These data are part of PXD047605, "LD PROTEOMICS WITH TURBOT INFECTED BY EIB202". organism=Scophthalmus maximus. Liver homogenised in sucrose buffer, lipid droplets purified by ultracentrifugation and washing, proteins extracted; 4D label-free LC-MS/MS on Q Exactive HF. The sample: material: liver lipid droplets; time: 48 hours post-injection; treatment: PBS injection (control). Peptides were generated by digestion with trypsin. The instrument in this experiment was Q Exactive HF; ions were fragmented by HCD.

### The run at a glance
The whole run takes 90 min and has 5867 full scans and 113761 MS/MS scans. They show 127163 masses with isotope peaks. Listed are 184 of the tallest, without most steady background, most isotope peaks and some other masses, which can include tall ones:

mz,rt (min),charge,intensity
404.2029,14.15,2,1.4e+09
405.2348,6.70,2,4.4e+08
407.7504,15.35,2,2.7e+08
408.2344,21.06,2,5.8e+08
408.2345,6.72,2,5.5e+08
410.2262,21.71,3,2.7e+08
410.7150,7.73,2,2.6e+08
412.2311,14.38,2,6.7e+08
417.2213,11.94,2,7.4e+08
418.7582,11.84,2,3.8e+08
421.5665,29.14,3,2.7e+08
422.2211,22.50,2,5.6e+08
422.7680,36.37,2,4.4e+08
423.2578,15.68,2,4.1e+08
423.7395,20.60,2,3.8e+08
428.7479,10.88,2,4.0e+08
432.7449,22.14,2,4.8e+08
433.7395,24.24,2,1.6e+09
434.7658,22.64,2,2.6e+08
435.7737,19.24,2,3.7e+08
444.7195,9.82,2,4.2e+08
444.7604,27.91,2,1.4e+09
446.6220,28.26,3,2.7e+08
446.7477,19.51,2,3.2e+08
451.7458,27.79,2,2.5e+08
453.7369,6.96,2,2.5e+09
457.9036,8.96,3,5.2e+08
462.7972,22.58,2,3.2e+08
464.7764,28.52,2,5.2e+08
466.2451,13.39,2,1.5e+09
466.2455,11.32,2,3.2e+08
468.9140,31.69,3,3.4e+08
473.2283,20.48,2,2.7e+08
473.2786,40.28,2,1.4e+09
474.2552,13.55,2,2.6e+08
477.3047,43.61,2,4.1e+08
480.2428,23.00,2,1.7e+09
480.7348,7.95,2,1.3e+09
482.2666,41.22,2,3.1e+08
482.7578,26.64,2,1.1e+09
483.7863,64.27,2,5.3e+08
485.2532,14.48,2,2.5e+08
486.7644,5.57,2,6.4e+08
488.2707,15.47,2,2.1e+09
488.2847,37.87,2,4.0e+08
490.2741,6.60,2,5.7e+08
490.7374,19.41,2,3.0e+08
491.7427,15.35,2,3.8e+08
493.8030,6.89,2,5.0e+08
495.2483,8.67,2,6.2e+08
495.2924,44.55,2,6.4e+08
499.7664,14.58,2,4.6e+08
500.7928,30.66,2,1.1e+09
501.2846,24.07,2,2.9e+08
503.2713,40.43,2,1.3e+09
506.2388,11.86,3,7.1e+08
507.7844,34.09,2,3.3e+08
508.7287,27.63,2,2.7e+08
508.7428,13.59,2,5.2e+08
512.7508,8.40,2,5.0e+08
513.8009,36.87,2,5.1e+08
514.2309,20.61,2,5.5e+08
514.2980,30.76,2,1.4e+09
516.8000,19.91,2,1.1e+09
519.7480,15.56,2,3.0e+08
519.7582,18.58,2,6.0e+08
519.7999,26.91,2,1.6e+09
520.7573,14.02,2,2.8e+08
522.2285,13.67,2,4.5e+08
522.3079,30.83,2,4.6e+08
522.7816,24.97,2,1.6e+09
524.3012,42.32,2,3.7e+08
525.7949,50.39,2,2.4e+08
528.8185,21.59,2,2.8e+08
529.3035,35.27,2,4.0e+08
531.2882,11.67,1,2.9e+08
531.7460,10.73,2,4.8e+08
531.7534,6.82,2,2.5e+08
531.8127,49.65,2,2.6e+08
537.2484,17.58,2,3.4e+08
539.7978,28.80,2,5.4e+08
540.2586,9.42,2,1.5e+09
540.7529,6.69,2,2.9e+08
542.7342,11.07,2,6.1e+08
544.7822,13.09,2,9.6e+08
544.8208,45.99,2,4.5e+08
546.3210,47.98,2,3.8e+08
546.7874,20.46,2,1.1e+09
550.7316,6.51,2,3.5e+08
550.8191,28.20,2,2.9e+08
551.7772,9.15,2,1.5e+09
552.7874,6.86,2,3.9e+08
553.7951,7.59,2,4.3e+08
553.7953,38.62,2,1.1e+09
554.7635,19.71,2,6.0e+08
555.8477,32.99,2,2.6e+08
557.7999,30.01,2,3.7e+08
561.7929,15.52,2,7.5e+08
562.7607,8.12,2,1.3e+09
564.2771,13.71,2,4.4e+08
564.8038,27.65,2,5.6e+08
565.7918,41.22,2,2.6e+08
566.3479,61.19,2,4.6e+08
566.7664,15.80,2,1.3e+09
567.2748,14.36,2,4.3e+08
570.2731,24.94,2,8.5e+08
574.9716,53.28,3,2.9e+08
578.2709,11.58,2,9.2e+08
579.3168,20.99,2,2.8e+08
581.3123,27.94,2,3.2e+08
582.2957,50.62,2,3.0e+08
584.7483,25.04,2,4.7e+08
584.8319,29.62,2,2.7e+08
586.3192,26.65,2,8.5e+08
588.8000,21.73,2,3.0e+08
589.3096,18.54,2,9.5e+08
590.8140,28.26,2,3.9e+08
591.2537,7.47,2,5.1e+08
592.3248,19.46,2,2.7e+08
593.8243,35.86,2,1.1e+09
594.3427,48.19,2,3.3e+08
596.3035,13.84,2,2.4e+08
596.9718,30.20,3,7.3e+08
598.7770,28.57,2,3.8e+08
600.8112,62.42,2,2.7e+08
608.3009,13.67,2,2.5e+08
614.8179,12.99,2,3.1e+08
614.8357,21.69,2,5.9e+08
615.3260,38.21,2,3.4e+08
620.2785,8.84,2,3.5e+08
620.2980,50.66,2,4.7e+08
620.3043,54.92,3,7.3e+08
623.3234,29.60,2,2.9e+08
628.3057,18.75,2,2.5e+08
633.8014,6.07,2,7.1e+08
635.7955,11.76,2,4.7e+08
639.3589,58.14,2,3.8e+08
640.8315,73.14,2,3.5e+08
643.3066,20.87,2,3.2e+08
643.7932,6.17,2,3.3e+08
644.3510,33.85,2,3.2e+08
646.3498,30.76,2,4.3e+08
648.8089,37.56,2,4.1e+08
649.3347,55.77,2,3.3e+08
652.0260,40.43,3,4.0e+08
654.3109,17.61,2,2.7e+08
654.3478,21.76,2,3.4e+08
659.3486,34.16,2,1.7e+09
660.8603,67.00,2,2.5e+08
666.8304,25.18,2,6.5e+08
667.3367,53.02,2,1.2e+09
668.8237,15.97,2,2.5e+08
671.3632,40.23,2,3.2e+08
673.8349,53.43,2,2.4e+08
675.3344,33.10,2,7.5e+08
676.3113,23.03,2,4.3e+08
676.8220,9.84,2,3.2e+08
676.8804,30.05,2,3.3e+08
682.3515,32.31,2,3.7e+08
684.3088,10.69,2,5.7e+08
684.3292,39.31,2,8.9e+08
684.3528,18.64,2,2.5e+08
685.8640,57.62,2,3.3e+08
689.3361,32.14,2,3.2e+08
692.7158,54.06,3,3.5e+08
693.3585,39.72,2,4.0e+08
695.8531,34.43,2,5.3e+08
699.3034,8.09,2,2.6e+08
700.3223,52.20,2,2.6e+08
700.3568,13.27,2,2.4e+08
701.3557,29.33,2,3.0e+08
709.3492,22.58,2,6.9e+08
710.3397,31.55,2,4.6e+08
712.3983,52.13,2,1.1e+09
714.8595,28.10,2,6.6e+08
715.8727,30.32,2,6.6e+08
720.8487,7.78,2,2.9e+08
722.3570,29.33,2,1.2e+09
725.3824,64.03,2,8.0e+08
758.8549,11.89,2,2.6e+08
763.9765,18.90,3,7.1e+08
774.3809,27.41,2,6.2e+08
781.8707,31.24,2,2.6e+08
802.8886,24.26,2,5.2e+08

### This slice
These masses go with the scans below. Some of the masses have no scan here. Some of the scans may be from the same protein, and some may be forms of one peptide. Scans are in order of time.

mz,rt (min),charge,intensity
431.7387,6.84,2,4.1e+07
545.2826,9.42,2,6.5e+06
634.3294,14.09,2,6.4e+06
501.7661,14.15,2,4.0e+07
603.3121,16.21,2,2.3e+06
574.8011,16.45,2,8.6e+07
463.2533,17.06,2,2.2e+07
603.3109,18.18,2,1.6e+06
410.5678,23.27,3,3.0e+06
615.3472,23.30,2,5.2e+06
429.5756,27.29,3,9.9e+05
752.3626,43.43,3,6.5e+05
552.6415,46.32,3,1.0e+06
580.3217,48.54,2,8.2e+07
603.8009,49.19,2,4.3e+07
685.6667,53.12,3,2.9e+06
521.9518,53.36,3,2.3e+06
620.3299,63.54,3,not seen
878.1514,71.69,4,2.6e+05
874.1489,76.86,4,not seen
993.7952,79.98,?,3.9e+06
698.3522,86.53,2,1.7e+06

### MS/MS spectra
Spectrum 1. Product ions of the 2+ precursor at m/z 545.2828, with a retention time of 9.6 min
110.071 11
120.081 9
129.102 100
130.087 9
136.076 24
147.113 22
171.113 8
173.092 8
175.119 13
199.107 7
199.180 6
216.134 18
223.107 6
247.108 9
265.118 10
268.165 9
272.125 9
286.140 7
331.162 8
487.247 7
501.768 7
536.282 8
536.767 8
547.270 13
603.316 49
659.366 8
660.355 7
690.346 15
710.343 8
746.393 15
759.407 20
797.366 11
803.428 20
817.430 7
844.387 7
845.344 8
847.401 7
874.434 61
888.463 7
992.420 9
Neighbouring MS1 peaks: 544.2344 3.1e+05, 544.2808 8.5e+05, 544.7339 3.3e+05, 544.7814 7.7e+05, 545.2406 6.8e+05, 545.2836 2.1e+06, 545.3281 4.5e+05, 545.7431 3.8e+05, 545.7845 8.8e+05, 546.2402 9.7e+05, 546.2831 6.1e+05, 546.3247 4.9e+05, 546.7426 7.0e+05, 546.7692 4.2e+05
Proposed sequence: SKDGVPEMVK, 99%
From: S-(hydroxymethyl)glutathione dehydrogenase (SMAX5B_003413, A0A2U9CJW7)
Peak annotations:
110.071 11 n/a
120.081 9 n/a
129.102 100 y1-H2O
130.087 9 y1-NH3
136.076 24 n/a
147.113 22 y1
171.113 8 n/a
173.092 8 n/a
175.119 13 n/a
199.107 7 b2-NH3
199.180 6 n/a
216.134 18 b2
223.107 6 n/a
247.108 9 n/a
265.118 10 n/a
268.165 9 n/a
272.125 9 n/a
286.140 7 n/a
331.162 8 b3
487.247 7 b5
501.768 7 y9++
536.282 8 parent-H2O++
536.767 8 parent-NH3++
547.270 13 n/a
603.316 49 y5
659.366 8 n/a
660.355 7 n/a
690.346 15 n/a
710.343 8 n/a
746.393 15 n/a
759.407 20 y7
797.366 11 n/a
803.428 20 n/a
817.430 7 n/a
844.387 7 b8
845.344 8 n/a
847.401 7 n/a
874.434 61 y8
888.463 7 n/a
992.420 9 n/a
Probable second peptide in the scan: EAAASAYLHR [z=2] - 175.119 -> y1 | 272.125 -> b3 | 659.366 -> y5 | 746.393 -> y6 | 817.430 -> y7 | 888.463 -> y8

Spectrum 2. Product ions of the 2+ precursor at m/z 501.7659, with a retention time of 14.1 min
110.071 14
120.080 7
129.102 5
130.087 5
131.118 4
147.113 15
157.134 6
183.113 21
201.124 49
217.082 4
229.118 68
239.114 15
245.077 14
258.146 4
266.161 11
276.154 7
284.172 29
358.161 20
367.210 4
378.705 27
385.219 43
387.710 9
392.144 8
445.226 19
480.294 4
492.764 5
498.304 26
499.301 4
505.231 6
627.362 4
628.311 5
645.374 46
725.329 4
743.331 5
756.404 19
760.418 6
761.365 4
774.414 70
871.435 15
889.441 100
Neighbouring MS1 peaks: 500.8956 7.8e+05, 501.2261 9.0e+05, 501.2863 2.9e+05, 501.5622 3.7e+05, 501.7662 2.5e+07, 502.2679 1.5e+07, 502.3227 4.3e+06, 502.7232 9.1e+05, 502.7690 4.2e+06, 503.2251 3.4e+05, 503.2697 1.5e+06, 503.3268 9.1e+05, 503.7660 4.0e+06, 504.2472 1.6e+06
Proposed sequence: LDEFITHK, 99%
From: S-(hydroxymethyl)glutathione dehydrogenase (SMAX5B_003413, A0A2U9CJW7)
Peak annotations:
110.071 14 immonium H
120.080 7 immonium F
129.102 5 y1-H2O
130.087 5 y1-NH3
131.118 4 n/a
147.113 15 y1
157.134 6 n/a
183.113 21 n/a
201.124 49 a2
217.082 4 internal-DE-CO
229.118 68 b2
239.114 15 internal-TH
245.077 14 internal-DE
258.146 4 n/a
266.161 11 y2-H2O
276.154 7 n/a
284.172 29 y2
358.161 20 b3
367.210 4 y3-H2O
378.705 27 y6-H2O++
385.219 43 y3
387.710 9 y6++
392.144 8 internal-DEF
445.226 19 y7++
480.294 4 y4-H2O
492.764 5 parent-H2O++
498.304 26 y4
499.301 4 n/a
505.231 6 b4
627.362 4 y5-H2O
628.311 5 n/a
645.374 46 y5
725.329 4 n/a
743.331 5 n/a
756.404 19 y6-H2O
760.418 6 n/a
761.365 4 n/a
774.414 70 y6
871.435 15 y7-H2O
889.441 100 y7

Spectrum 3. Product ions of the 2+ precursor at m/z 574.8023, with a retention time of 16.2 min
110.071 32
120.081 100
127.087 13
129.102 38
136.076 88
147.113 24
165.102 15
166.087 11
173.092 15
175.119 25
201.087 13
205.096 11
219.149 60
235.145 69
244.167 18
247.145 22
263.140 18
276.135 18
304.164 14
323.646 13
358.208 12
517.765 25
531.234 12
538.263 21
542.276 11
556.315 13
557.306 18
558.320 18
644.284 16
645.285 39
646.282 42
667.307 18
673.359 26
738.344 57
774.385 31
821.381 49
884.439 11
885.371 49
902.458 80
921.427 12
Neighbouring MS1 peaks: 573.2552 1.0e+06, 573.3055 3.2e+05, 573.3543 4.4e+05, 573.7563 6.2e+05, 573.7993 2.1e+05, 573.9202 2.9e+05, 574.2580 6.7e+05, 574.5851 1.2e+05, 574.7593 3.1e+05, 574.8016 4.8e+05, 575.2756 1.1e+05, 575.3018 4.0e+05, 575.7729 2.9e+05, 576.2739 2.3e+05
Proposed sequence: VFGATDTVNPK, 99%
From: S-(hydroxymethyl)glutathione dehydrogenase (SMAX5B_003413, A0A2U9CJW7)
Peak annotations:
110.071 32 n/a
120.081 100 immonium F
127.087 13 n/a
129.102 38 y1-H2O
136.076 88 n/a
147.113 24 y1
165.102 15 n/a
166.087 11 n/a
173.092 15 n/a
175.119 25 n/a
201.087 13 n/a
205.096 11 n/a
219.149 60 a2
235.145 69 n/a
244.167 18 y2
247.145 22 b2
263.140 18 n/a
276.135 18 internal-FGA
304.164 14 b3
323.646 13 n/a
358.208 12 y3
517.765 25 n/a
531.234 12 n/a
538.263 21 n/a
542.276 11 n/a
556.315 13 n/a
557.306 18 n/a
558.320 18 y5
644.284 16 n/a
645.285 39 n/a
646.282 42 n/a
667.307 18 n/a
673.359 26 y6
738.344 57 n/a
774.385 31 y7
821.381 49 n/a
884.439 11 y9-H2O
885.371 49 n/a
902.458 80 y9
921.427 12 n/a

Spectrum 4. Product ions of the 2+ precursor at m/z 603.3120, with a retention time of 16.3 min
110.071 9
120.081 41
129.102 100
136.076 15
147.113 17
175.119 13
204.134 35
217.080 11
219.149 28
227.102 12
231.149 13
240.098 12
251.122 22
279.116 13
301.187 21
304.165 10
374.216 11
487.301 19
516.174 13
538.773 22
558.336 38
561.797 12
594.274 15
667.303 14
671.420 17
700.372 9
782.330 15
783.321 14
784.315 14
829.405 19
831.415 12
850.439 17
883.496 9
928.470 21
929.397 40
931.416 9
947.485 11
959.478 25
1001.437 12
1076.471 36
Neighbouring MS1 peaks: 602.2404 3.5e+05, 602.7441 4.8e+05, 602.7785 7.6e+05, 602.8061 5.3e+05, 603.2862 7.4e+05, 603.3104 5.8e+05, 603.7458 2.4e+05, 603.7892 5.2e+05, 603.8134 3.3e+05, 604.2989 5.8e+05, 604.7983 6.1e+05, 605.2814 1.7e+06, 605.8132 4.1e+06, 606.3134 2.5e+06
Proposed sequence: VFGATD(cam)TVNPK, 25%; or VFGATDTVNPK(cam), 10%
From: S-(hydroxymethyl)glutathione dehydrogenase (SMAX5B_003413, A0A2U9CJW7), if the peptide is right
Peak annotations (top candidate):
110.071 9 n/a
120.081 41 immonium F
129.102 100 y1-H2O
136.076 15 n/a
147.113 17 y1
175.119 13 n/a
204.134 35 n/a
217.080 11 n/a
219.149 28 a2
227.102 12 n/a
231.149 13 n/a
240.098 12 n/a
251.122 22 n/a
279.116 13 n/a
301.187 21 n/a
304.165 10 b3
374.216 11 n/a
487.301 19 n/a
516.174 13 n/a
538.773 22 n/a
558.336 38 n/a
561.797 12 n/a
594.274 15 n/a
667.303 14 n/a
671.420 17 n/a
700.372 9 n/a
782.330 15 n/a
783.321 14 n/a
784.315 14 n/a
829.405 19 n/a
831.415 12 y7
850.439 17 n/a
883.496 9 n/a
928.470 21 n/a
929.397 40 n/a
931.416 9 n/a
947.485 11 n/a
959.478 25 y9
1001.437 12 n/a
1076.471 36 n/a

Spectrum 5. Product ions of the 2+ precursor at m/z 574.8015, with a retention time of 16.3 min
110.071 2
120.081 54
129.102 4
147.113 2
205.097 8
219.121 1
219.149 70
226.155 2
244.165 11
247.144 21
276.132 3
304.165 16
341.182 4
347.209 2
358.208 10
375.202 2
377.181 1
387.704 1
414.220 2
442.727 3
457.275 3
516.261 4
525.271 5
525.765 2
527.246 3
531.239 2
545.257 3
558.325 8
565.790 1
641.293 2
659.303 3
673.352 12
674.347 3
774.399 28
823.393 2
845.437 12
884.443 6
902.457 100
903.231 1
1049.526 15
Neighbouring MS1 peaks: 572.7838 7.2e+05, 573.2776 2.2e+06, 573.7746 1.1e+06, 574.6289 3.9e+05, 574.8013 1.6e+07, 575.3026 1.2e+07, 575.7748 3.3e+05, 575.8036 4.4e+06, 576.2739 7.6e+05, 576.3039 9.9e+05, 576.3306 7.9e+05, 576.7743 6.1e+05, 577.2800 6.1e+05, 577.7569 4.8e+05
Same precursor as scan 3 and at about the same time. Shared peaks include that scan's b3, y1, y2, y3, y5, y6, y7 and y9.
Proposed sequence: VFGATDTVNPK, 99%
From: S-(hydroxymethyl)glutathione dehydrogenase (SMAX5B_003413, A0A2U9CJW7)
Peak annotations:
110.071 2 n/a
120.081 54 immonium F
129.102 4 y1-H2O
147.113 2 y1
205.097 8 internal-FG
219.121 1 n/a
219.149 70 a2
226.155 2 y2-H2O
244.165 11 y2
247.144 21 b2
276.132 3 internal-FGA
304.165 16 b3
341.182 4 y3-NH3
347.209 2 a4
358.208 10 y3
375.202 2 b4
377.181 1 internal-FGAT
387.704 1 y7++
414.220 2 y8-H2O++
442.727 3 y9-H2O++
457.275 3 y4
516.261 4 y10-H2O++
525.271 5 y10++
525.765 2 n/a
527.246 3 n/a
531.239 2 n/a
545.257 3 n/a
558.325 8 y5
565.790 1 n/a
641.293 2 n/a
659.303 3 n/a
673.352 12 y6
674.347 3 n/a
774.399 28 y7
823.393 2 n/a
845.437 12 y8
884.443 6 y9-H2O
902.457 100 y9
903.231 1 n/a
1049.526 15 y10

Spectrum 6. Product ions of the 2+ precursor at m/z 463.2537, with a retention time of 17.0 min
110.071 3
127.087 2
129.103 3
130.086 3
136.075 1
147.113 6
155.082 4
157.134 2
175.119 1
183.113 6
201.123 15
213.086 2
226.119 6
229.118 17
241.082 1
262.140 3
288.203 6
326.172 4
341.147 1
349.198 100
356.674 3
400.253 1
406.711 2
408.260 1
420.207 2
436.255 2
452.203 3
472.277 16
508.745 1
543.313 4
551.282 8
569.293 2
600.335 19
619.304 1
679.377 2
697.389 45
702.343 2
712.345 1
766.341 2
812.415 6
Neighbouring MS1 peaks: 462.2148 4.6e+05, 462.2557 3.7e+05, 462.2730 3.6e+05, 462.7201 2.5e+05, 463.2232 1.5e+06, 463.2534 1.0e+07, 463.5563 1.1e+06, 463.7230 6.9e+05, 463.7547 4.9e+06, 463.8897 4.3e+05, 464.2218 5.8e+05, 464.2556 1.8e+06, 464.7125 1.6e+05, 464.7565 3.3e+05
Proposed sequence: IDPGAPLDK, 99%
From: S-(hydroxymethyl)glutathione dehydrogenase (SMAX5B_003413, A0A2U9CJW7)
Peak annotations:
110.071 3 n/a
127.087 2 internal-PG-CO
129.103 3 y1-H2O
130.086 3 y1-NH3
136.075 1 n/a
147.113 6 y1
155.082 4 internal-PG
157.134 2 n/a
175.119 1 n/a
183.113 6 n/a
201.123 15 a2
213.086 2 internal-DP
226.119 6 internal-PGA
229.118 17 b2
241.082 1 n/a
262.140 3 y2
288.203 6 n/a
326.172 4 b3
341.147 1 internal-DPGA
349.198 100 y7++
356.674 3 n/a
400.253 1 n/a
406.711 2 y8++
408.260 1 n/a
420.207 2 n/a
436.255 2 internal-PGAPL
452.203 3 n/a
472.277 16 y4
508.745 1 n/a
543.313 4 y5
551.282 8 b6
569.293 2 n/a
600.335 19 y6
619.304 1 n/a
679.377 2 y7-H2O
697.389 45 y7
702.343 2 n/a
712.345 1 n/a
766.341 2 n/a
812.415 6 y8

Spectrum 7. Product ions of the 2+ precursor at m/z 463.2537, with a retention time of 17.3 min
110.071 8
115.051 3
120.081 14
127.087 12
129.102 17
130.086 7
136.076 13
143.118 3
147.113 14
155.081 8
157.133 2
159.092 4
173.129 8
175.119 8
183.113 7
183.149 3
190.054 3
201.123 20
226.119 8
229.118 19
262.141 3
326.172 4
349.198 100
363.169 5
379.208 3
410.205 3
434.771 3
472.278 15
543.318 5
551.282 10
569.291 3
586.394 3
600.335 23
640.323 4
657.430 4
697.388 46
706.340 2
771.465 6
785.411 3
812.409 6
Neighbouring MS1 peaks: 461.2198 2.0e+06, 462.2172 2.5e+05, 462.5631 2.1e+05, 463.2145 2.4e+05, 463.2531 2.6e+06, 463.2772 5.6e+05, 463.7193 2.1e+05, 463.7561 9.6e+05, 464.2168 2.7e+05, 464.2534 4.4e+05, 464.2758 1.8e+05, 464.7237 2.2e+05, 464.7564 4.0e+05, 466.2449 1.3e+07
Same precursor as scan 6 and at about the same time. The peaks in common include that scan's y1, y2, y4, y5, y6, y7, y7++ and y8.
Proposed sequence: IDPGAPLDK, 99%
From: S-(hydroxymethyl)glutathione dehydrogenase (SMAX5B_003413, A0A2U9CJW7)
Peak annotations:
110.071 8 n/a
115.051 3 n/a
120.081 14 n/a
127.087 12 internal-PG-CO
129.102 17 y1-H2O
130.086 7 y1-NH3
136.076 13 n/a
143.118 3 n/a
147.113 14 y1
155.081 8 internal-PG
157.133 2 n/a
159.092 4 n/a
173.129 8 n/a
175.119 8 n/a
183.113 7 n/a
183.149 3 n/a
190.054 3 n/a
201.123 20 a2
226.119 8 internal-PGA
229.118 19 b2
262.141 3 y2
326.172 4 b3
349.198 100 y7++
363.169 5 n/a
379.208 3 n/a
410.205 3 n/a
434.771 3 n/a
472.278 15 y4
543.318 5 y5
551.282 10 b6
569.291 3 n/a
586.394 3 n/a
600.335 23 y6
640.323 4 n/a
657.430 4 n/a
697.388 46 y7
706.340 2 n/a
771.465 6 n/a
785.411 3 n/a
812.409 6 y8

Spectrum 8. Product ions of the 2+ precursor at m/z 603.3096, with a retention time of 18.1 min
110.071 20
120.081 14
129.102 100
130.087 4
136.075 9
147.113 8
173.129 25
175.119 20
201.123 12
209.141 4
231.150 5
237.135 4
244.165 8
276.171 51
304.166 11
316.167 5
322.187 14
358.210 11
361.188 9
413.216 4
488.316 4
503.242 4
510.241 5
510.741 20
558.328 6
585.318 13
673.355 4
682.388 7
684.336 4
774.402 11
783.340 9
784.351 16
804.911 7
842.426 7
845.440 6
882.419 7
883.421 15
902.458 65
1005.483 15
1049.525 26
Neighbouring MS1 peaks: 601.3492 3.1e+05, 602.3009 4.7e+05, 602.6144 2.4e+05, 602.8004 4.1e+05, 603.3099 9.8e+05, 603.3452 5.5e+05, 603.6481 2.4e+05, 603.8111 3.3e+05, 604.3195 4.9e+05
Against scan 3, this peptide measures about 57.01 Da heavier. The peaks in common include scan 3's y1, y2, y3, y5, y6, y7 and y9. Moved by the same mass: scan 3's b2 to 304.166, b3 to 361.188.
Proposed sequence: (cam)-VFGATDTVNPK, 85%
From: S-(hydroxymethyl)glutathione dehydrogenase (SMAX5B_003413, A0A2U9CJW7)
Peak annotations:
110.071 20 n/a
120.081 14 immonium F
129.102 100 a1
130.087 4 y1-NH3
136.075 9 n/a
147.113 8 y1
173.129 25 internal-TV-CO
175.119 20 n/a
201.123 12 internal-TV
209.141 4 n/a
231.150 5 n/a
237.135 4 n/a
244.165 8 y2
276.171 51 a2
304.166 11 b2
316.167 5 n/a
322.187 14 n/a
358.210 11 y3
361.188 9 b3
413.216 4 n/a
488.316 4 n/a
503.242 4 n/a
510.241 5 n/a
510.741 20 n/a
558.328 6 y5
585.318 13 n/a
673.355 4 y6
682.388 7 n/a
684.336 4 n/a
774.402 11 y7
783.340 9 n/a
784.351 16 n/a
804.911 7 n/a
842.426 7 n/a
845.440 6 y8
882.419 7 n/a
883.421 15 n/a
902.458 65 y9
1005.483 15 n/a
1049.525 26 y10

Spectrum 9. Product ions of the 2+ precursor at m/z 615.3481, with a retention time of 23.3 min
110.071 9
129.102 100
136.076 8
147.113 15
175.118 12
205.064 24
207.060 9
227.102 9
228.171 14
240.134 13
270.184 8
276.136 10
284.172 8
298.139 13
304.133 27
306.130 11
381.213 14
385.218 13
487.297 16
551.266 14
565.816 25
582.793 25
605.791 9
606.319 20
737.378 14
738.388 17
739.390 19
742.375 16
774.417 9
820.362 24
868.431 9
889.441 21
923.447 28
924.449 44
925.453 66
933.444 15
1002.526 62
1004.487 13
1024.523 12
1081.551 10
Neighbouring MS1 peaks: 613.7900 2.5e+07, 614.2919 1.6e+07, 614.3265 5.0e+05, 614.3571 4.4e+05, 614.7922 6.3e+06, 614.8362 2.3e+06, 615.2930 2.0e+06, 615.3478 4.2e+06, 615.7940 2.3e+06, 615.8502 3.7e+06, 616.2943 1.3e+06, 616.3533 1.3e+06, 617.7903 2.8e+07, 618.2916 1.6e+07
Relative to scan 2, the neutral mass is about 227.16 Da heavier. Recurring here: that scan's y1, y2, y3, y6 and y7.
Proposed sequence: VKLDEFITHK, 99%
From: S-(hydroxymethyl)glutathione dehydrogenase (SMAX5B_003413, A0A2U9CJW7)
Peak annotations:
110.071 9 immonium H
129.102 100 y1-H2O
136.076 8 n/a
147.113 15 y1
175.118 12 n/a
205.064 24 n/a
207.060 9 n/a
227.102 9 n/a
228.171 14 b2
240.134 13 n/a
270.184 8 n/a
276.136 10 n/a
284.172 8 y2
298.139 13 n/a
304.133 27 n/a
306.130 11 n/a
381.213 14 n/a
385.218 13 y3
487.297 16 n/a
551.266 14 n/a
565.816 25 y9++
582.793 25 n/a
605.791 9 n/a
606.319 20 n/a
737.378 14 n/a
738.388 17 n/a
739.390 19 n/a
742.375 16 n/a
774.417 9 y6
820.362 24 n/a
868.431 9 n/a
889.441 21 y7
923.447 28 n/a
924.449 44 n/a
925.453 66 n/a
933.444 15 n/a
1002.526 62 y8
1004.487 13 n/a
1024.523 12 n/a
1081.551 10 n/a
Probable second peptide in the scan: M(ox)GVGEGEGISFK [z=2] - 205.064 -> b2 | 304.133 -> b3 | 381.213 -> y3 | 737.378 -> y7 | 923.447 -> y9

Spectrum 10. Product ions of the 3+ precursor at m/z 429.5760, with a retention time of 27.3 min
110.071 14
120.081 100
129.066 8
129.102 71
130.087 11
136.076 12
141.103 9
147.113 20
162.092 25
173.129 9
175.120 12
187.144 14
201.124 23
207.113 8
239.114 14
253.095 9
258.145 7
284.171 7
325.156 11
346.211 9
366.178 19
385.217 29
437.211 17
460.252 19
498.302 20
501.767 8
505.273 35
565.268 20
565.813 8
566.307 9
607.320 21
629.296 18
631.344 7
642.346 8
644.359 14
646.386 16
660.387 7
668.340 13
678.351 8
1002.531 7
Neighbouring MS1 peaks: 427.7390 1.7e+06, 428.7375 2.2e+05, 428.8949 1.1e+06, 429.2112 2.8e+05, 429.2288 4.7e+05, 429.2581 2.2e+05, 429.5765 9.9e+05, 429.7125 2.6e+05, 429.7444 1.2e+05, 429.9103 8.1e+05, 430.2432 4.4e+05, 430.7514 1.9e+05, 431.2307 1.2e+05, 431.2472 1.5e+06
Against scan 9, this peptide measures about 57.02 Da heavier. Recurring here: scan 9's y1, y2, y3, y8 and y9++.
Proposed sequence: (cam)-VKLDEFITHK, 85%
From: S-(hydroxymethyl)glutathione dehydrogenase (SMAX5B_003413, A0A2U9CJW7)
Peak annotations:
110.071 14 immonium H
120.081 100 immonium F
129.066 8 n/a
129.102 71 a1
130.087 11 y1-NH3
136.076 12 n/a
141.103 9 n/a
147.113 20 y1
162.092 25 n/a
173.129 9 n/a
175.120 12 n/a
187.144 14 n/a
201.124 23 n/a
207.113 8 n/a
239.114 14 internal-TH
253.095 9 n/a
258.145 7 n/a
284.171 7 y2
325.156 11 n/a
346.211 9 n/a
366.178 19 n/a
385.217 29 y3
437.211 17 n/a
460.252 19 n/a
498.302 20 y4
501.767 8 y8++
505.273 35 n/a
565.268 20 n/a
565.813 8 y9++
566.307 9 n/a
607.320 21 n/a
629.296 18 n/a
631.344 7 n/a
642.346 8 b5
644.359 14 n/a
646.386 16 n/a
660.387 7 n/a
668.340 13 n/a
678.351 8 n/a
1002.531 7 y8

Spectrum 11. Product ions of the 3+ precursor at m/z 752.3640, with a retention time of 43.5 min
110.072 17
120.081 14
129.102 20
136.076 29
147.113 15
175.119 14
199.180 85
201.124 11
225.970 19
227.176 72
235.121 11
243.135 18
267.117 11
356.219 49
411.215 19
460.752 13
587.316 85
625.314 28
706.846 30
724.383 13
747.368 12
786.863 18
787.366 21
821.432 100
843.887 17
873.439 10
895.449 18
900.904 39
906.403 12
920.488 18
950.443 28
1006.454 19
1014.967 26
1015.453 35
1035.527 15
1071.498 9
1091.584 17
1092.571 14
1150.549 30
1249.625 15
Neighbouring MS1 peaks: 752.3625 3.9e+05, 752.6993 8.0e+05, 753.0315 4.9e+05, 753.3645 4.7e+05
Proposed sequence: LLEVNNC(cam)YVDDVPHPEVSR, 99%
From: a variant or close relative of PDZ domain-containing protein (F2P81_008544, A0A6A4T204)
Peak annotations:
110.072 17 immonium H
120.081 14 n/a
129.102 20 n/a
136.076 29 immonium Y
147.113 15 n/a
175.119 14 y1
199.180 85 a2
201.124 11 n/a
225.970 19 n/a
227.176 72 b2
235.121 11 internal-PH
243.135 18 internal-LE
267.117 11 n/a
356.219 49 b3
411.215 19 y7++
460.752 13 y8++
587.316 85 y5
625.314 28 y11++
706.846 30 y12++
724.383 13 y6
747.368 12 n/a
786.863 18 y13++
787.366 21 y13++ iso1
821.432 100 y7
843.887 17 y14++
873.439 10 n/a
895.449 18 n/a
900.904 39 y15++
906.403 12 n/a
920.488 18 y8
950.443 28 y16++
1006.454 19 b8
1014.967 26 y17++
1015.453 35 n/a
1035.527 15 y9
1071.498 9 y18++
1091.584 17 n/a
1092.571 14 n/a
1150.549 30 y10
1249.625 15 y11

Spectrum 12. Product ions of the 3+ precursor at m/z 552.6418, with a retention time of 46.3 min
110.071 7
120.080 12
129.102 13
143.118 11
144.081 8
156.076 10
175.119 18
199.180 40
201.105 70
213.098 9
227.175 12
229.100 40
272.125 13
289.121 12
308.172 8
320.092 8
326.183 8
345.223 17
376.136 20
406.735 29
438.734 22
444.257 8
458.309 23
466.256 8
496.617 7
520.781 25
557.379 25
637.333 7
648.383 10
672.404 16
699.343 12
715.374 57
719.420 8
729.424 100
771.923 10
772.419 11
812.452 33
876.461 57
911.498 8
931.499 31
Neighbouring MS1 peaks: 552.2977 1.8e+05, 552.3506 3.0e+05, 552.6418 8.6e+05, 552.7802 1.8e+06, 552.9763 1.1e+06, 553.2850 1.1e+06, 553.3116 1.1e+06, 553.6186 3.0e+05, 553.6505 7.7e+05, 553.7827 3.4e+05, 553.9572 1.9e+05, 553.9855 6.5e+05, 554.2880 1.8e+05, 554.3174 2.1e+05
Proposed sequence: IIGVDLNPDKFPTAR, 99%
From: S-(hydroxymethyl)glutathione dehydrogenase (SMAX5B_003413, A0A2U9CJW7)
Peak annotations:
110.071 7 n/a
120.080 12 immonium F
129.102 13 n/a
143.118 11 n/a
144.081 8 n/a
156.076 10 n/a
175.119 18 y1
199.180 40 a2
201.105 70 n/a
213.098 9 n/a
227.175 12 b2
229.100 40 n/a
272.125 13 internal-GVD
289.121 12 n/a
308.172 8 n/a
320.092 8 n/a
326.183 8 n/a
345.223 17 n/a
376.136 20 n/a
406.735 29 n/a
438.734 22 n/a
444.257 8 y4
458.309 23 n/a
466.256 8 y8++
496.617 7 n/a
520.781 25 n/a
557.379 25 n/a
637.333 7 y11++
648.383 10 n/a
672.404 16 n/a
699.343 12 n/a
715.374 57 y13++
719.420 8 y6
729.424 100 n/a
771.923 10 y14++
772.419 11 y14++ iso1
812.452 33 n/a
876.461 57 n/a
911.498 8 n/a
931.499 31 y8

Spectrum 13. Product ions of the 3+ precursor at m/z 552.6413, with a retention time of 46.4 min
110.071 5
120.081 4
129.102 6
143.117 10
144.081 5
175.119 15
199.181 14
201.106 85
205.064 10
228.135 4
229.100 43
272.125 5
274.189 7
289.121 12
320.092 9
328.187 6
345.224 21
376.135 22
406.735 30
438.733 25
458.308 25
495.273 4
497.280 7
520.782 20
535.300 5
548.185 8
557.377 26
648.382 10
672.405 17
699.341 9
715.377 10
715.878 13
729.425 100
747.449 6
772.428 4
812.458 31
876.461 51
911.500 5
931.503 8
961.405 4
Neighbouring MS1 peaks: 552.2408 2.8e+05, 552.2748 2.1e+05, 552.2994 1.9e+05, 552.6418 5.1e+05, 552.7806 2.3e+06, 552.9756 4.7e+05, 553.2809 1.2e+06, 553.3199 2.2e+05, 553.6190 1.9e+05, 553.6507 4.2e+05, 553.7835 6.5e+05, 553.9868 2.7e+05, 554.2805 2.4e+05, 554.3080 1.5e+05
The same precursor as scan 12 and at about the same time. The peaks in common include scan 12's y1, y8 and y13++.
Proposed sequence: IIGVDLNPDKFPTAR, 60%
From: S-(hydroxymethyl)glutathione dehydrogenase (SMAX5B_003413, A0A2U9CJW7), if the peptide is right
Peak annotations:
110.071 5 n/a
120.081 4 immonium F
129.102 6 n/a
143.117 10 n/a
144.081 5 n/a
175.119 15 y1
199.181 14 a2
201.106 85 n/a
205.064 10 n/a
228.135 4 n/a
229.100 43 n/a
272.125 5 n/a
274.189 7 n/a
289.121 12 n/a
320.092 9 n/a
328.187 6 n/a
345.224 21 n/a
376.135 22 n/a
406.735 30 n/a
438.733 25 n/a
458.308 25 n/a
495.273 4 n/a
497.280 7 n/a
520.782 20 n/a
535.300 5 n/a
548.185 8 n/a
557.377 26 n/a
648.382 10 n/a
672.405 17 n/a
699.341 9 n/a
715.377 10 y13++
715.878 13 y13++ iso1
729.425 100 n/a
747.449 6 n/a
772.428 4 n/a
812.458 31 n/a
876.461 51 n/a
911.500 5 n/a
931.503 8 y8
961.405 4 n/a

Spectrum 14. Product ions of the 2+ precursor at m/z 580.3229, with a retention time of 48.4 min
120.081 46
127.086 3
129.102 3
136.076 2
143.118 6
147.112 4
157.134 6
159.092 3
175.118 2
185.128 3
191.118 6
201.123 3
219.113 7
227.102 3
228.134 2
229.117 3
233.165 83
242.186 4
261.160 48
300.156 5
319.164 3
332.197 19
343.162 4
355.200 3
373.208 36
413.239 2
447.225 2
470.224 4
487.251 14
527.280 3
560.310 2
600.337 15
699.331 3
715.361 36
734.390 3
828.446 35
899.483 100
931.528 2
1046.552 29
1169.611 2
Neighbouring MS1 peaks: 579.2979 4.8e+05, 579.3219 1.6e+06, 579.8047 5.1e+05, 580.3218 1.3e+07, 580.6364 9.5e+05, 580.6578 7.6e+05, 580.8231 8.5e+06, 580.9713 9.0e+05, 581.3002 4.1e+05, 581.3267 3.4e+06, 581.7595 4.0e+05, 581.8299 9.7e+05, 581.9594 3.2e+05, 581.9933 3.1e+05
Proposed sequence: IFAIDINPEK, 99%
From: S-(hydroxymethyl)glutathione dehydrogenase (SMAX5B_003413, A0A2U9CJW7)
Peak annotations:
120.081 46 immonium F
127.086 3 n/a
129.102 3 y1-H2O
136.076 2 n/a
143.118 6 n/a
147.112 4 y1
157.134 6 internal-AI-CO
159.092 3 n/a
175.118 2 n/a
185.128 3 internal-AI
191.118 6 internal-FA-CO
201.123 3 internal-ID-CO
219.113 7 internal-FA
227.102 3 internal-PE
228.134 2 internal-IN
229.117 3 internal-ID
233.165 83 a2
242.186 4 n/a
261.160 48 b2
300.156 5 internal-AID
319.164 3 n/a
332.197 19 b3
343.162 4 internal-DIN
355.200 3 y3-H2O
373.208 36 y3
413.239 2 internal-AIDI
447.225 2 internal-FAID
470.224 4 y4-NH3
487.251 14 y4
527.280 3 n/a
560.310 2 b5
600.337 15 y5
699.331 3 n/a
715.361 36 y6
734.390 3 n/a
828.446 35 y7
899.483 100 y8
931.528 2 n/a
1046.552 29 y9
1169.611 2 n/a

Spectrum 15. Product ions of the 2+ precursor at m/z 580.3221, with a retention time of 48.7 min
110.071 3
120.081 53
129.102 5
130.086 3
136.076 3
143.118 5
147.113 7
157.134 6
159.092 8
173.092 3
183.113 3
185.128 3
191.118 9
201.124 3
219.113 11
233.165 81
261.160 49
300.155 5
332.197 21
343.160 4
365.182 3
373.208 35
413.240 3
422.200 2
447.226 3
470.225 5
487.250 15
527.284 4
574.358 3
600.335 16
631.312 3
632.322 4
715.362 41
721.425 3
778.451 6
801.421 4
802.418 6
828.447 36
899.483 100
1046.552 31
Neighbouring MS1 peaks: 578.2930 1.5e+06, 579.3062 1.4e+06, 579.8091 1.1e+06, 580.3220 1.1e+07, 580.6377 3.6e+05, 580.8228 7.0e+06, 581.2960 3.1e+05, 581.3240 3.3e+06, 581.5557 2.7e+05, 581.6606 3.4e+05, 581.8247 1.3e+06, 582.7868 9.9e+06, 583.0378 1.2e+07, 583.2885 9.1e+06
Same precursor as scan 14 and at about the same time. Recurring here: scan 14's y1, y3, y4, y5, y6, y7, y8 and y9.
Proposed sequence: IFAIDINPEK, 99%
From: S-(hydroxymethyl)glutathione dehydrogenase (SMAX5B_003413, A0A2U9CJW7)
Peak annotations:
110.071 3 n/a
120.081 53 immonium F
129.102 5 y1-H2O
130.086 3 y1-NH3
136.076 3 n/a
143.118 5 n/a
147.113 7 y1
157.134 6 internal-AI-CO
159.092 8 n/a
173.092 3 n/a
183.113 3 n/a
185.128 3 internal-AI
191.118 9 internal-FA-CO
201.124 3 n/a
219.113 11 internal-FA
233.165 81 a2
261.160 49 b2
300.155 5 internal-AID
332.197 21 b3
343.160 4 internal-DIN
365.182 3 n/a
373.208 35 y3
413.240 3 internal-AIDI
422.200 2 n/a
447.226 3 internal-FAID
470.225 5 y4-NH3
487.250 15 y4
527.284 4 n/a
574.358 3 n/a
600.335 16 y5
631.312 3 n/a
632.322 4 n/a
715.362 41 y6
721.425 3 n/a
778.451 6 n/a
801.421 4 n/a
802.418 6 n/a
828.447 36 y7
899.483 100 y8
1046.552 31 y9

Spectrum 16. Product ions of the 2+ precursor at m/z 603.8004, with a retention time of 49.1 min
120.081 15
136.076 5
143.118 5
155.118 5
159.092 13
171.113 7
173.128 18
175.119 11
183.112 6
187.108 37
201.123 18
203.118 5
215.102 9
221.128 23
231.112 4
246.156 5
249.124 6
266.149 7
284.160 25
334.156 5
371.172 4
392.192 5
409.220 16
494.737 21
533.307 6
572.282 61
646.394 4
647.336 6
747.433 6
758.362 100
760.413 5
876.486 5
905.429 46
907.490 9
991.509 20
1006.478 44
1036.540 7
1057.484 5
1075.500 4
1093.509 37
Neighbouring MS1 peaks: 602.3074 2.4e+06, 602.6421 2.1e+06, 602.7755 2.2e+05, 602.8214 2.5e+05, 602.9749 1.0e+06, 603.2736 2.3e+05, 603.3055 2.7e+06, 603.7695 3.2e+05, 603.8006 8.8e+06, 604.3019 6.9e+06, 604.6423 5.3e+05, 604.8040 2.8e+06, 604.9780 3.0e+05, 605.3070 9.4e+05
Proposed sequence: LSTFWYYAR, 99%
From: PDZ domain-containing protein (F2P81_008544, A0A6A4T204)
Peak annotations:
120.081 15 immonium F
136.076 5 immonium Y
143.118 5 n/a
155.118 5 n/a
159.092 13 immonium W
171.113 7 n/a
173.128 18 a2
175.119 11 y1
183.112 6 b2-H2O
187.108 37 n/a
201.123 18 b2
203.118 5 n/a
215.102 9 n/a
221.128 23 internal-TF-CO
231.112 4 internal-TF-H2O
246.156 5 y2
249.124 6 internal-TF
266.149 7 n/a
284.160 25 b3-H2O
334.156 5 internal-FW
371.172 4 y5-NH3++
392.192 5 y3-NH3
409.220 16 y3
494.737 21 y7-H2O++
533.307 6 n/a
572.282 61 y4
646.394 4 n/a
647.336 6 n/a
747.433 6 n/a
758.362 100 y5
760.413 5 n/a
876.486 5 n/a
905.429 46 y6
907.490 9 n/a
991.509 20 n/a
1006.478 44 y7
1036.540 7 n/a
1057.484 5 n/a
1075.500 4 y8-H2O
1093.509 37 y8
Probable second peptide in the scan: DVDETISWIK [z=2] - 215.102 -> b2 | 533.307 -> y4 | 646.394 -> y5 | 876.486 -> y7 | 991.509 -> y8

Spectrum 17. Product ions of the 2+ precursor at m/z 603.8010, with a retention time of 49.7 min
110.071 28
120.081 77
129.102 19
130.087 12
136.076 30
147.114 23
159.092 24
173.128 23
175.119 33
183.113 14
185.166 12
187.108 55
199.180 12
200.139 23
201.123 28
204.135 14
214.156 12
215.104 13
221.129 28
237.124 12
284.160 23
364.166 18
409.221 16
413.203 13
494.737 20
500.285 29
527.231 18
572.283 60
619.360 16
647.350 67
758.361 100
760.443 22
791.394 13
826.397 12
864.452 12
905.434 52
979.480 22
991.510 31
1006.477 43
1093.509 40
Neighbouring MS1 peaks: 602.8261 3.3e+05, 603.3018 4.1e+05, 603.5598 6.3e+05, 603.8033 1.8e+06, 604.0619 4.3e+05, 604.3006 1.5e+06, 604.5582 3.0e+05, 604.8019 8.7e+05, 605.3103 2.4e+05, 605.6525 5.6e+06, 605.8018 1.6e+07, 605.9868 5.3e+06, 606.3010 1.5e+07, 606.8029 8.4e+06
Same precursor as scan 16. The peaks in common include scan 16's b2, y1, y3, y4, y5, y6, y7 and y8.
Proposed sequence: LSTFWYYAR, 99%
From: PDZ domain-containing protein (F2P81_008544, A0A6A4T204)
Peak annotations:
110.071 28 n/a
120.081 77 immonium F
129.102 19 n/a
130.087 12 n/a
136.076 30 immonium Y
147.114 23 n/a
159.092 24 immonium W
173.128 23 a2
175.119 33 y1
183.113 14 b2-H2O
185.166 12 n/a
187.108 55 n/a
199.180 12 n/a
200.139 23 n/a
201.123 28 b2
204.135 14 n/a
214.156 12 n/a
215.104 13 n/a
221.129 28 n/a
237.124 12 n/a
284.160 23 b3-H2O
364.166 18 n/a
409.221 16 y3
413.203 13 n/a
494.737 20 y7-H2O++
500.285 29 n/a
527.231 18 n/a
572.283 60 y4
619.360 16 n/a
647.350 67 n/a
758.361 100 y5
760.443 22 n/a
791.394 13 n/a
826.397 12 n/a
864.452 12 n/a
905.434 52 y6
979.480 22 n/a
991.510 31 n/a
1006.477 43 y7
1093.509 40 y8

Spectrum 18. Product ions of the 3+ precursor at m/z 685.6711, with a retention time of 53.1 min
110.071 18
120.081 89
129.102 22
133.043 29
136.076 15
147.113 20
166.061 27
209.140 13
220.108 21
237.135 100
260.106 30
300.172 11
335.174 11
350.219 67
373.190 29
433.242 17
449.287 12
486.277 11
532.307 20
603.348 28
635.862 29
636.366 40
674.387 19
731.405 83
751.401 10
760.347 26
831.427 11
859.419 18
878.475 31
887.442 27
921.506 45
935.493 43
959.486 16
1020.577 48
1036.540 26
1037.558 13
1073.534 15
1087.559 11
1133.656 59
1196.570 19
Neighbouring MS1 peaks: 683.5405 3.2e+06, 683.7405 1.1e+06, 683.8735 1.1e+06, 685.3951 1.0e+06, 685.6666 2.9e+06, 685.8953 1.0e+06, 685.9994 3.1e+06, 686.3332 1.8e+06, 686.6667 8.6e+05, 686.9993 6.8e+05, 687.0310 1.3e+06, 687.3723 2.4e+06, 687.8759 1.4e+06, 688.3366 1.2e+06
Proposed sequence: VC(cam)LLGC(cam)GVC(cam)TGFGAAVNTAK, 90%
From: S-(hydroxymethyl)glutathione dehydrogenase (SMAX5B_003413, A0A2U9CJW7)
Peak annotations:
110.071 18 n/a
120.081 89 immonium F
129.102 22 y1-H2O
133.043 29 immonium C(cam)
136.076 15 n/a
147.113 20 y1
166.061 27 n/a
209.140 13 n/a
220.108 21 n/a
237.135 100 n/a
260.106 30 b2
300.172 11 n/a
335.174 11 n/a
350.219 67 n/a
373.190 29 b3
433.242 17 y4
449.287 12 n/a
486.277 11 b4
532.307 20 y5
603.348 28 y6
635.862 29 n/a
636.366 40 n/a
674.387 19 y7
731.405 83 y8
751.401 10 n/a
760.347 26 b7
831.427 11 a8
859.419 18 b8
878.475 31 y9
887.442 27 n/a
921.506 45 n/a
935.493 43 y10
959.486 16 n/a
1020.577 48 n/a
1036.540 26 y11
1037.558 13 n/a
1073.534 15 n/a
1087.559 11 n/a
1133.656 59 n/a
1196.570 19 y12
Probable second peptide in the scan: VHLVGIDIFTQK [z=2] - 237.135 -> b2 | 350.219 -> b3 | 449.287 -> b4 | 751.401 -> y6 | 921.506 -> y8 | 1020.577 -> y9 | 1133.656 -> y10

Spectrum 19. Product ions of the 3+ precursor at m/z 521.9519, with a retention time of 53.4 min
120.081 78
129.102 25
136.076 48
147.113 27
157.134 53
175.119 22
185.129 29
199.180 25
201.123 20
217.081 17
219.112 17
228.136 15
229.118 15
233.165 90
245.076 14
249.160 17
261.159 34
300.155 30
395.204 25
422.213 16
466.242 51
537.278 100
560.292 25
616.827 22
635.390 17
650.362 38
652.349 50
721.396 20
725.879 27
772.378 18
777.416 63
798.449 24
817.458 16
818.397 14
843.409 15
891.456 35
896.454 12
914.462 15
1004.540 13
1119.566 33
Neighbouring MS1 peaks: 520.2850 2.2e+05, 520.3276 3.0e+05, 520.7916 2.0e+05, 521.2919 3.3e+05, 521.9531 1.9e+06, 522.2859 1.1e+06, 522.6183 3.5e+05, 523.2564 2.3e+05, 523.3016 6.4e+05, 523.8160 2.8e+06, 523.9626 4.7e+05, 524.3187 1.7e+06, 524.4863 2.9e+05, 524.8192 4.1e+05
Compared with scan 14, the neutral mass is about 404.20 Da heavier. Shared peaks include scan 14's b2 and y1. Shifted by that mass: that scan's y3 to 777.416 (y6 here), y4 to 891.456 (y7 here), y5 to 1004.540 (y8 here), y6 to 1119.566 (y9 here).
Proposed sequence: IFAIDINPEKFEK, 99%
From: S-(hydroxymethyl)glutathione dehydrogenase (SMAX5B_003413, A0A2U9CJW7)
Peak annotations:
120.081 78 immonium F
129.102 25 y1-H2O
136.076 48 n/a
147.113 27 y1
157.134 53 internal-AI-CO
175.119 22 n/a
185.129 29 internal-AI
199.180 25 n/a
201.123 20 internal-ID-CO
217.081 17 n/a
219.112 17 internal-FA
228.136 15 internal-IN
229.118 15 internal-ID
233.165 90 a2
245.076 14 n/a
249.160 17 n/a
261.159 34 b2
300.155 30 internal-AID
395.204 25 n/a
422.213 16 n/a
466.242 51 n/a
537.278 100 n/a
560.292 25 y9++
616.827 22 y10++
635.390 17 n/a
650.362 38 n/a
652.349 50 y11++
721.396 20 n/a
725.879 27 y12++
772.378 18 n/a
777.416 63 y6
798.449 24 n/a
817.458 16 n/a
818.397 14 n/a
843.409 15 n/a
891.456 35 y7
896.454 12 n/a
914.462 15 n/a
1004.540 13 y8
1119.566 33 y9
Probable second peptide in the scan: TSVQGAVEAAIAAGYR [z=3] - 175.119 -> y1 | 395.204 -> y3 | 466.242 -> y4 | 537.278 -> y5 | 650.362 -> y6 | 721.396 -> y7 | 772.378 -> b8 | 914.462 -> b10

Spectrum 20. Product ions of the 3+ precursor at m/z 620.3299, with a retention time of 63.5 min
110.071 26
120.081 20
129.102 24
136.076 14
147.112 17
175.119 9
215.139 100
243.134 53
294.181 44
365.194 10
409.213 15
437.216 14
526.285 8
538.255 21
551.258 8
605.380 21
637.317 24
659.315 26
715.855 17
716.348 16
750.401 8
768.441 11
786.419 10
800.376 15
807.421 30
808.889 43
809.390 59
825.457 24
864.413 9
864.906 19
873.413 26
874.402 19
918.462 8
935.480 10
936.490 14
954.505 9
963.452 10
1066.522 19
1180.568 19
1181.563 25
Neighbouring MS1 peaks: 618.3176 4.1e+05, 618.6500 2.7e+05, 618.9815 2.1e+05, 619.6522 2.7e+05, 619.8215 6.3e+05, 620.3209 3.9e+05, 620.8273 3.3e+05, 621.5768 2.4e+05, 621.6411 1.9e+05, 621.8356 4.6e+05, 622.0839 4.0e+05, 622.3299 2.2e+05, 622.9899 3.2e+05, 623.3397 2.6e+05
Proposed sequence: NLHLLC(cam)GPEGYGFLLR, 90%
From: PDZ domain-containing protein (F2P81_008544, A0A6A4T204)
Peak annotations:
110.071 26 immonium H
120.081 20 immonium F
129.102 24 n/a
136.076 14 immonium Y
147.112 17 n/a
175.119 9 y1
215.139 100 n/a
243.134 53 n/a
294.181 44 n/a
365.194 10 b3
409.213 15 n/a
437.216 14 n/a
526.285 8 y9++
538.255 21 n/a
551.258 8 n/a
605.380 21 y5
637.317 24 n/a
659.315 26 n/a
715.855 17 n/a
716.348 16 n/a
750.401 8 n/a
768.441 11 y6
786.419 10 n/a
800.376 15 n/a
807.421 30 y14-H2O++
808.889 43 n/a
809.390 59 n/a
825.457 24 y7
864.413 9 n/a
864.906 19 n/a
873.413 26 n/a
874.402 19 n/a
918.462 8 n/a
935.480 10 n/a
936.490 14 y8-H2O
954.505 9 y8
963.452 10 n/a
1066.522 19 n/a
1180.568 19 n/a
1181.563 25 n/a
Probable second peptide in the scan: LEADLHNMQGLVEDFK [z=3] - 147.112 -> y1 | 243.134 -> b2 | 294.181 -> y2 | 538.255 -> y4 | 637.317 -> y5 | 750.401 -> y6 | 935.480 -> y8 | 1066.522 -> y9 | 1180.568 -> y10

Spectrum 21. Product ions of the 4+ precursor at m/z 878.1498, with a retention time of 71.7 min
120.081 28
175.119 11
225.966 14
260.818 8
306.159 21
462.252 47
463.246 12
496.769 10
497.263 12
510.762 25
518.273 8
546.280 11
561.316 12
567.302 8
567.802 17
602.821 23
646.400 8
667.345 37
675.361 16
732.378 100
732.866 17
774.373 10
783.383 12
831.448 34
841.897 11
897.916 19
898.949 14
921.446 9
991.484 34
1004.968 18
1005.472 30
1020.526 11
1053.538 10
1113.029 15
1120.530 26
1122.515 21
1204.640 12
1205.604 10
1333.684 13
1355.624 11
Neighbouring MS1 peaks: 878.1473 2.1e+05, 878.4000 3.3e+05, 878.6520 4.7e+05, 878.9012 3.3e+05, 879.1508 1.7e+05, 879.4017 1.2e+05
Proposed sequence: DHDKPISQVLAEMTDGGVDFSM(ox)EC(cam)VGNVGVMR, 99%
From: S-(hydroxymethyl)glutathione dehydrogenase (SMAX5B_003413, A0A2U9CJW7)
Peak annotations:
120.081 28 immonium F
175.119 11 y1
225.966 14 n/a
260.818 8 n/a
306.159 21 y2
462.252 47 y4
463.246 12 n/a
496.769 10 n/a
497.263 12 n/a
510.762 25 b9++
518.273 8 n/a
546.280 11 n/a
561.316 12 y5
567.302 8 b10++
567.802 17 n/a
602.821 23 b11++
646.400 8 n/a
667.345 37 b12++
675.361 16 y6
732.378 100 y7
732.866 17 b13++
774.373 10 b14-H2O++
783.383 12 b14++
831.448 34 y8
841.897 11 n/a
897.916 19 b17++
898.949 14 n/a
921.446 9 b8
991.484 34 y9
1004.968 18 b19++
1005.472 30 b19++ iso1
1020.526 11 b9
1053.538 10 n/a
1113.029 15 b21-H2O++
1120.530 26 y10
1122.515 21 n/a
1204.640 12 b11
1205.604 10 n/a
1333.684 13 b12
1355.624 11 n/a

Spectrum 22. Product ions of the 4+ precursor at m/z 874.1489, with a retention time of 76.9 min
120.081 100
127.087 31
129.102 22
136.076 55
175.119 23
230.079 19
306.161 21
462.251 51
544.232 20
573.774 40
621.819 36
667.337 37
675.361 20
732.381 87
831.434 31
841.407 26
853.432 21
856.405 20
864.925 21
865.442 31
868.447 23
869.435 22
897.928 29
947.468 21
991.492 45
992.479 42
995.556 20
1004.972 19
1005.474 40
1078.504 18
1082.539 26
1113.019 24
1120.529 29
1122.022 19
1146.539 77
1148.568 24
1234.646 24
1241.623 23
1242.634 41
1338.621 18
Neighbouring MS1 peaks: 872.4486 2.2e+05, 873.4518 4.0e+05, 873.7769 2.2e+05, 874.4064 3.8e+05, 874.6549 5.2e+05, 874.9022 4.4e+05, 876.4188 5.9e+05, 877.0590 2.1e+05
Compared with scan 21, this peptide measures about 16.00 Da lighter. The peaks in common include that scan's b19++, y1, y2, y4, y6, y7, y9 and y10.
Proposed sequence: DHDKPISQVLAEMTDGGVDFSMEC(cam)VGNVGVMR, 90%
From: S-(hydroxymethyl)glutathione dehydrogenase (SMAX5B_003413, A0A2U9CJW7)
Peak annotations:
120.081 100 immonium F
127.087 31 n/a
129.102 22 n/a
136.076 55 n/a
175.119 23 y1
230.079 19 internal-DGG
306.161 21 y2
462.251 51 y4
544.232 20 n/a
573.774 40 n/a
621.819 36 n/a
667.337 37 b12++
675.361 20 y6
732.381 87 y7
831.434 31 n/a
841.407 26 n/a
853.432 21 n/a
856.405 20 n/a
864.925 21 n/a
865.442 31 n/a
868.447 23 n/a
869.435 22 n/a
897.928 29 b17++
947.468 21 b18++
991.492 45 y9
992.479 42 n/a
995.556 20 n/a
1004.972 19 b19++
1005.474 40 b19++ iso1
1078.504 18 b20++
1082.539 26 n/a
1113.019 24 b21-H2O++
1120.529 29 y10
1122.022 19 b21++
1146.539 77 n/a
1148.568 24 n/a
1234.646 24 n/a
1241.623 23 n/a
1242.634 41 n/a
1338.621 18 y12

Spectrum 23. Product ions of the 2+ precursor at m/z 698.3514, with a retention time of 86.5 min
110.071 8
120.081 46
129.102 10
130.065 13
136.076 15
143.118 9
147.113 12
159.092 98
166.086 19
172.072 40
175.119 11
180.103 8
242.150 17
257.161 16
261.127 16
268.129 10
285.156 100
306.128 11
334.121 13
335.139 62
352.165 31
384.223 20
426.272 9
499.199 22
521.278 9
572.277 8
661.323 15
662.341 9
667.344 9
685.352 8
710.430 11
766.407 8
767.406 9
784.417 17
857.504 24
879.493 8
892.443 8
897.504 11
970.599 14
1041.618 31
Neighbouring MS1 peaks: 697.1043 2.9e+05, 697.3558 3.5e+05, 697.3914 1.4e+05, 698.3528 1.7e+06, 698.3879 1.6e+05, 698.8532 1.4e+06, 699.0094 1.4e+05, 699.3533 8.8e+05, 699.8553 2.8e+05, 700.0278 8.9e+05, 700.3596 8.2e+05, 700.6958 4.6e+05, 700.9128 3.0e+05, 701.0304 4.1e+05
Proposed sequence: NGLVATEVLM(ox)WF, 99%
From: PDZ domain-containing protein (F2P81_008544, A0A6A4T204)
Peak annotations:
110.071 8 n/a
120.081 46 immonium F
129.102 10 n/a
130.065 13 n/a
136.076 15 n/a
143.118 9 n/a
147.113 12 n/a
159.092 98 immonium W
166.086 19 y1
172.072 40 b2
175.119 11 n/a
180.103 8 n/a
242.150 17 n/a
257.161 16 a3
261.127 16 internal-LM(ox)
268.129 10 b3-NH3
285.156 100 b3
306.128 11 internal-M(ox)W-CO
334.121 13 internal-M(ox)W
335.139 62 n/a
352.165 31 y2
384.223 20 b4
426.272 9 n/a
499.199 22 y3
521.278 9 n/a
572.277 8 n/a
661.323 15 n/a
662.341 9 n/a
667.344 9 b7-H2O
685.352 8 b7
710.430 11 n/a
766.407 8 b8-H2O
767.406 9 n/a
784.417 17 b8
857.504 24 n/a
879.493 8 b9-H2O
892.443 8 n/a
897.504 11 b9
970.599 14 n/a
1041.618 31 n/a

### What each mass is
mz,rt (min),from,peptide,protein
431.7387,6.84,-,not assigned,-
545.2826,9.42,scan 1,SKDGVPEMVK,S-(hydroxymethyl)glutathione dehydrogenase (A0A2U9CJW7)
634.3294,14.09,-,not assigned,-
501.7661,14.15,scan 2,LDEFITHK,S-(hydroxymethyl)glutathione dehydrogenase (A0A2U9CJW7)
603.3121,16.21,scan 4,VFGATD(cam)TVNPK (only a guess),"S-(hydroxymethyl)glutathione dehydrogenase (A0A2U9CJW7), if the peptide is right"
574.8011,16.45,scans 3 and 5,VFGATDTVNPK,S-(hydroxymethyl)glutathione dehydrogenase (A0A2U9CJW7)
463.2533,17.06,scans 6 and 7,IDPGAPLDK,S-(hydroxymethyl)glutathione dehydrogenase (A0A2U9CJW7)
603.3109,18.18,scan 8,(cam)-VFGATDTVNPK,S-(hydroxymethyl)glutathione dehydrogenase (A0A2U9CJW7)
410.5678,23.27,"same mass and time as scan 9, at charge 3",VKLDEFITHK,S-(hydroxymethyl)glutathione dehydrogenase (A0A2U9CJW7)
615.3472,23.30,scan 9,VKLDEFITHK,S-(hydroxymethyl)glutathione dehydrogenase (A0A2U9CJW7)
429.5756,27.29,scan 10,(cam)-VKLDEFITHK,S-(hydroxymethyl)glutathione dehydrogenase (A0A2U9CJW7)
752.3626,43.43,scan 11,LLEVNNC(cam)YVDDVPHPEVSR,a variant or close relative of PDZ domain-containing protein (A0A6A4T204)
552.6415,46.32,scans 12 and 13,IIGVDLNPDKFPTAR,S-(hydroxymethyl)glutathione dehydrogenase (A0A2U9CJW7)
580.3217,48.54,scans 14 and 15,IFAIDINPEK,S-(hydroxymethyl)glutathione dehydrogenase (A0A2U9CJW7)
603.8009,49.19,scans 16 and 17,LSTFWYYAR,PDZ domain-containing protein (A0A6A4T204)
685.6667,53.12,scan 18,VC(cam)LLGC(cam)GVC(cam)TGFGAAVNTAK,S-(hydroxymethyl)glutathione dehydrogenase (A0A2U9CJW7)
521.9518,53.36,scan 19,IFAIDINPEKFEK,S-(hydroxymethyl)glutathione dehydrogenase (A0A2U9CJW7)
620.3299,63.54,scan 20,NLHLLC(cam)GPEGYGFLLR,PDZ domain-containing protein (A0A6A4T204)
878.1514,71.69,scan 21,DHDKPISQVLAEMTDGGVDFSM(ox)EC(cam)VGNVGVMR,S-(hydroxymethyl)glutathione dehydrogenase (A0A2U9CJW7)
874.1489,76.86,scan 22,DHDKPISQVLAEMTDGGVDFSMEC(cam)VGNVGVMR,S-(hydroxymethyl)glutathione dehydrogenase (A0A2U9CJW7)
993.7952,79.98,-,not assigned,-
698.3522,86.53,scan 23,NGLVATEVLM(ox)WF,PDZ domain-containing protein (A0A6A4T204)

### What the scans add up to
- Scans 1, 2, 3, 5, 6, 7, 8, 9, 10, 12, 14, 15, 18, 19, 21 and 22: 10 peptides of S-(hydroxymethyl)glutathione dehydrogenase (SMAX5B_003413, A0A2U9CJW7). These scans cover residues 688-716, 747-759, 762-804, 851-860, 867-876 and 1293-1307 of its 1448 residues. Scans 4 and 13 may belong here too.
- Scans 11, 16, 17, 20 and 23: 4 peptides of PDZ domain-containing protein (F2P81_008544, A0A6A4T204) or of its close relatives.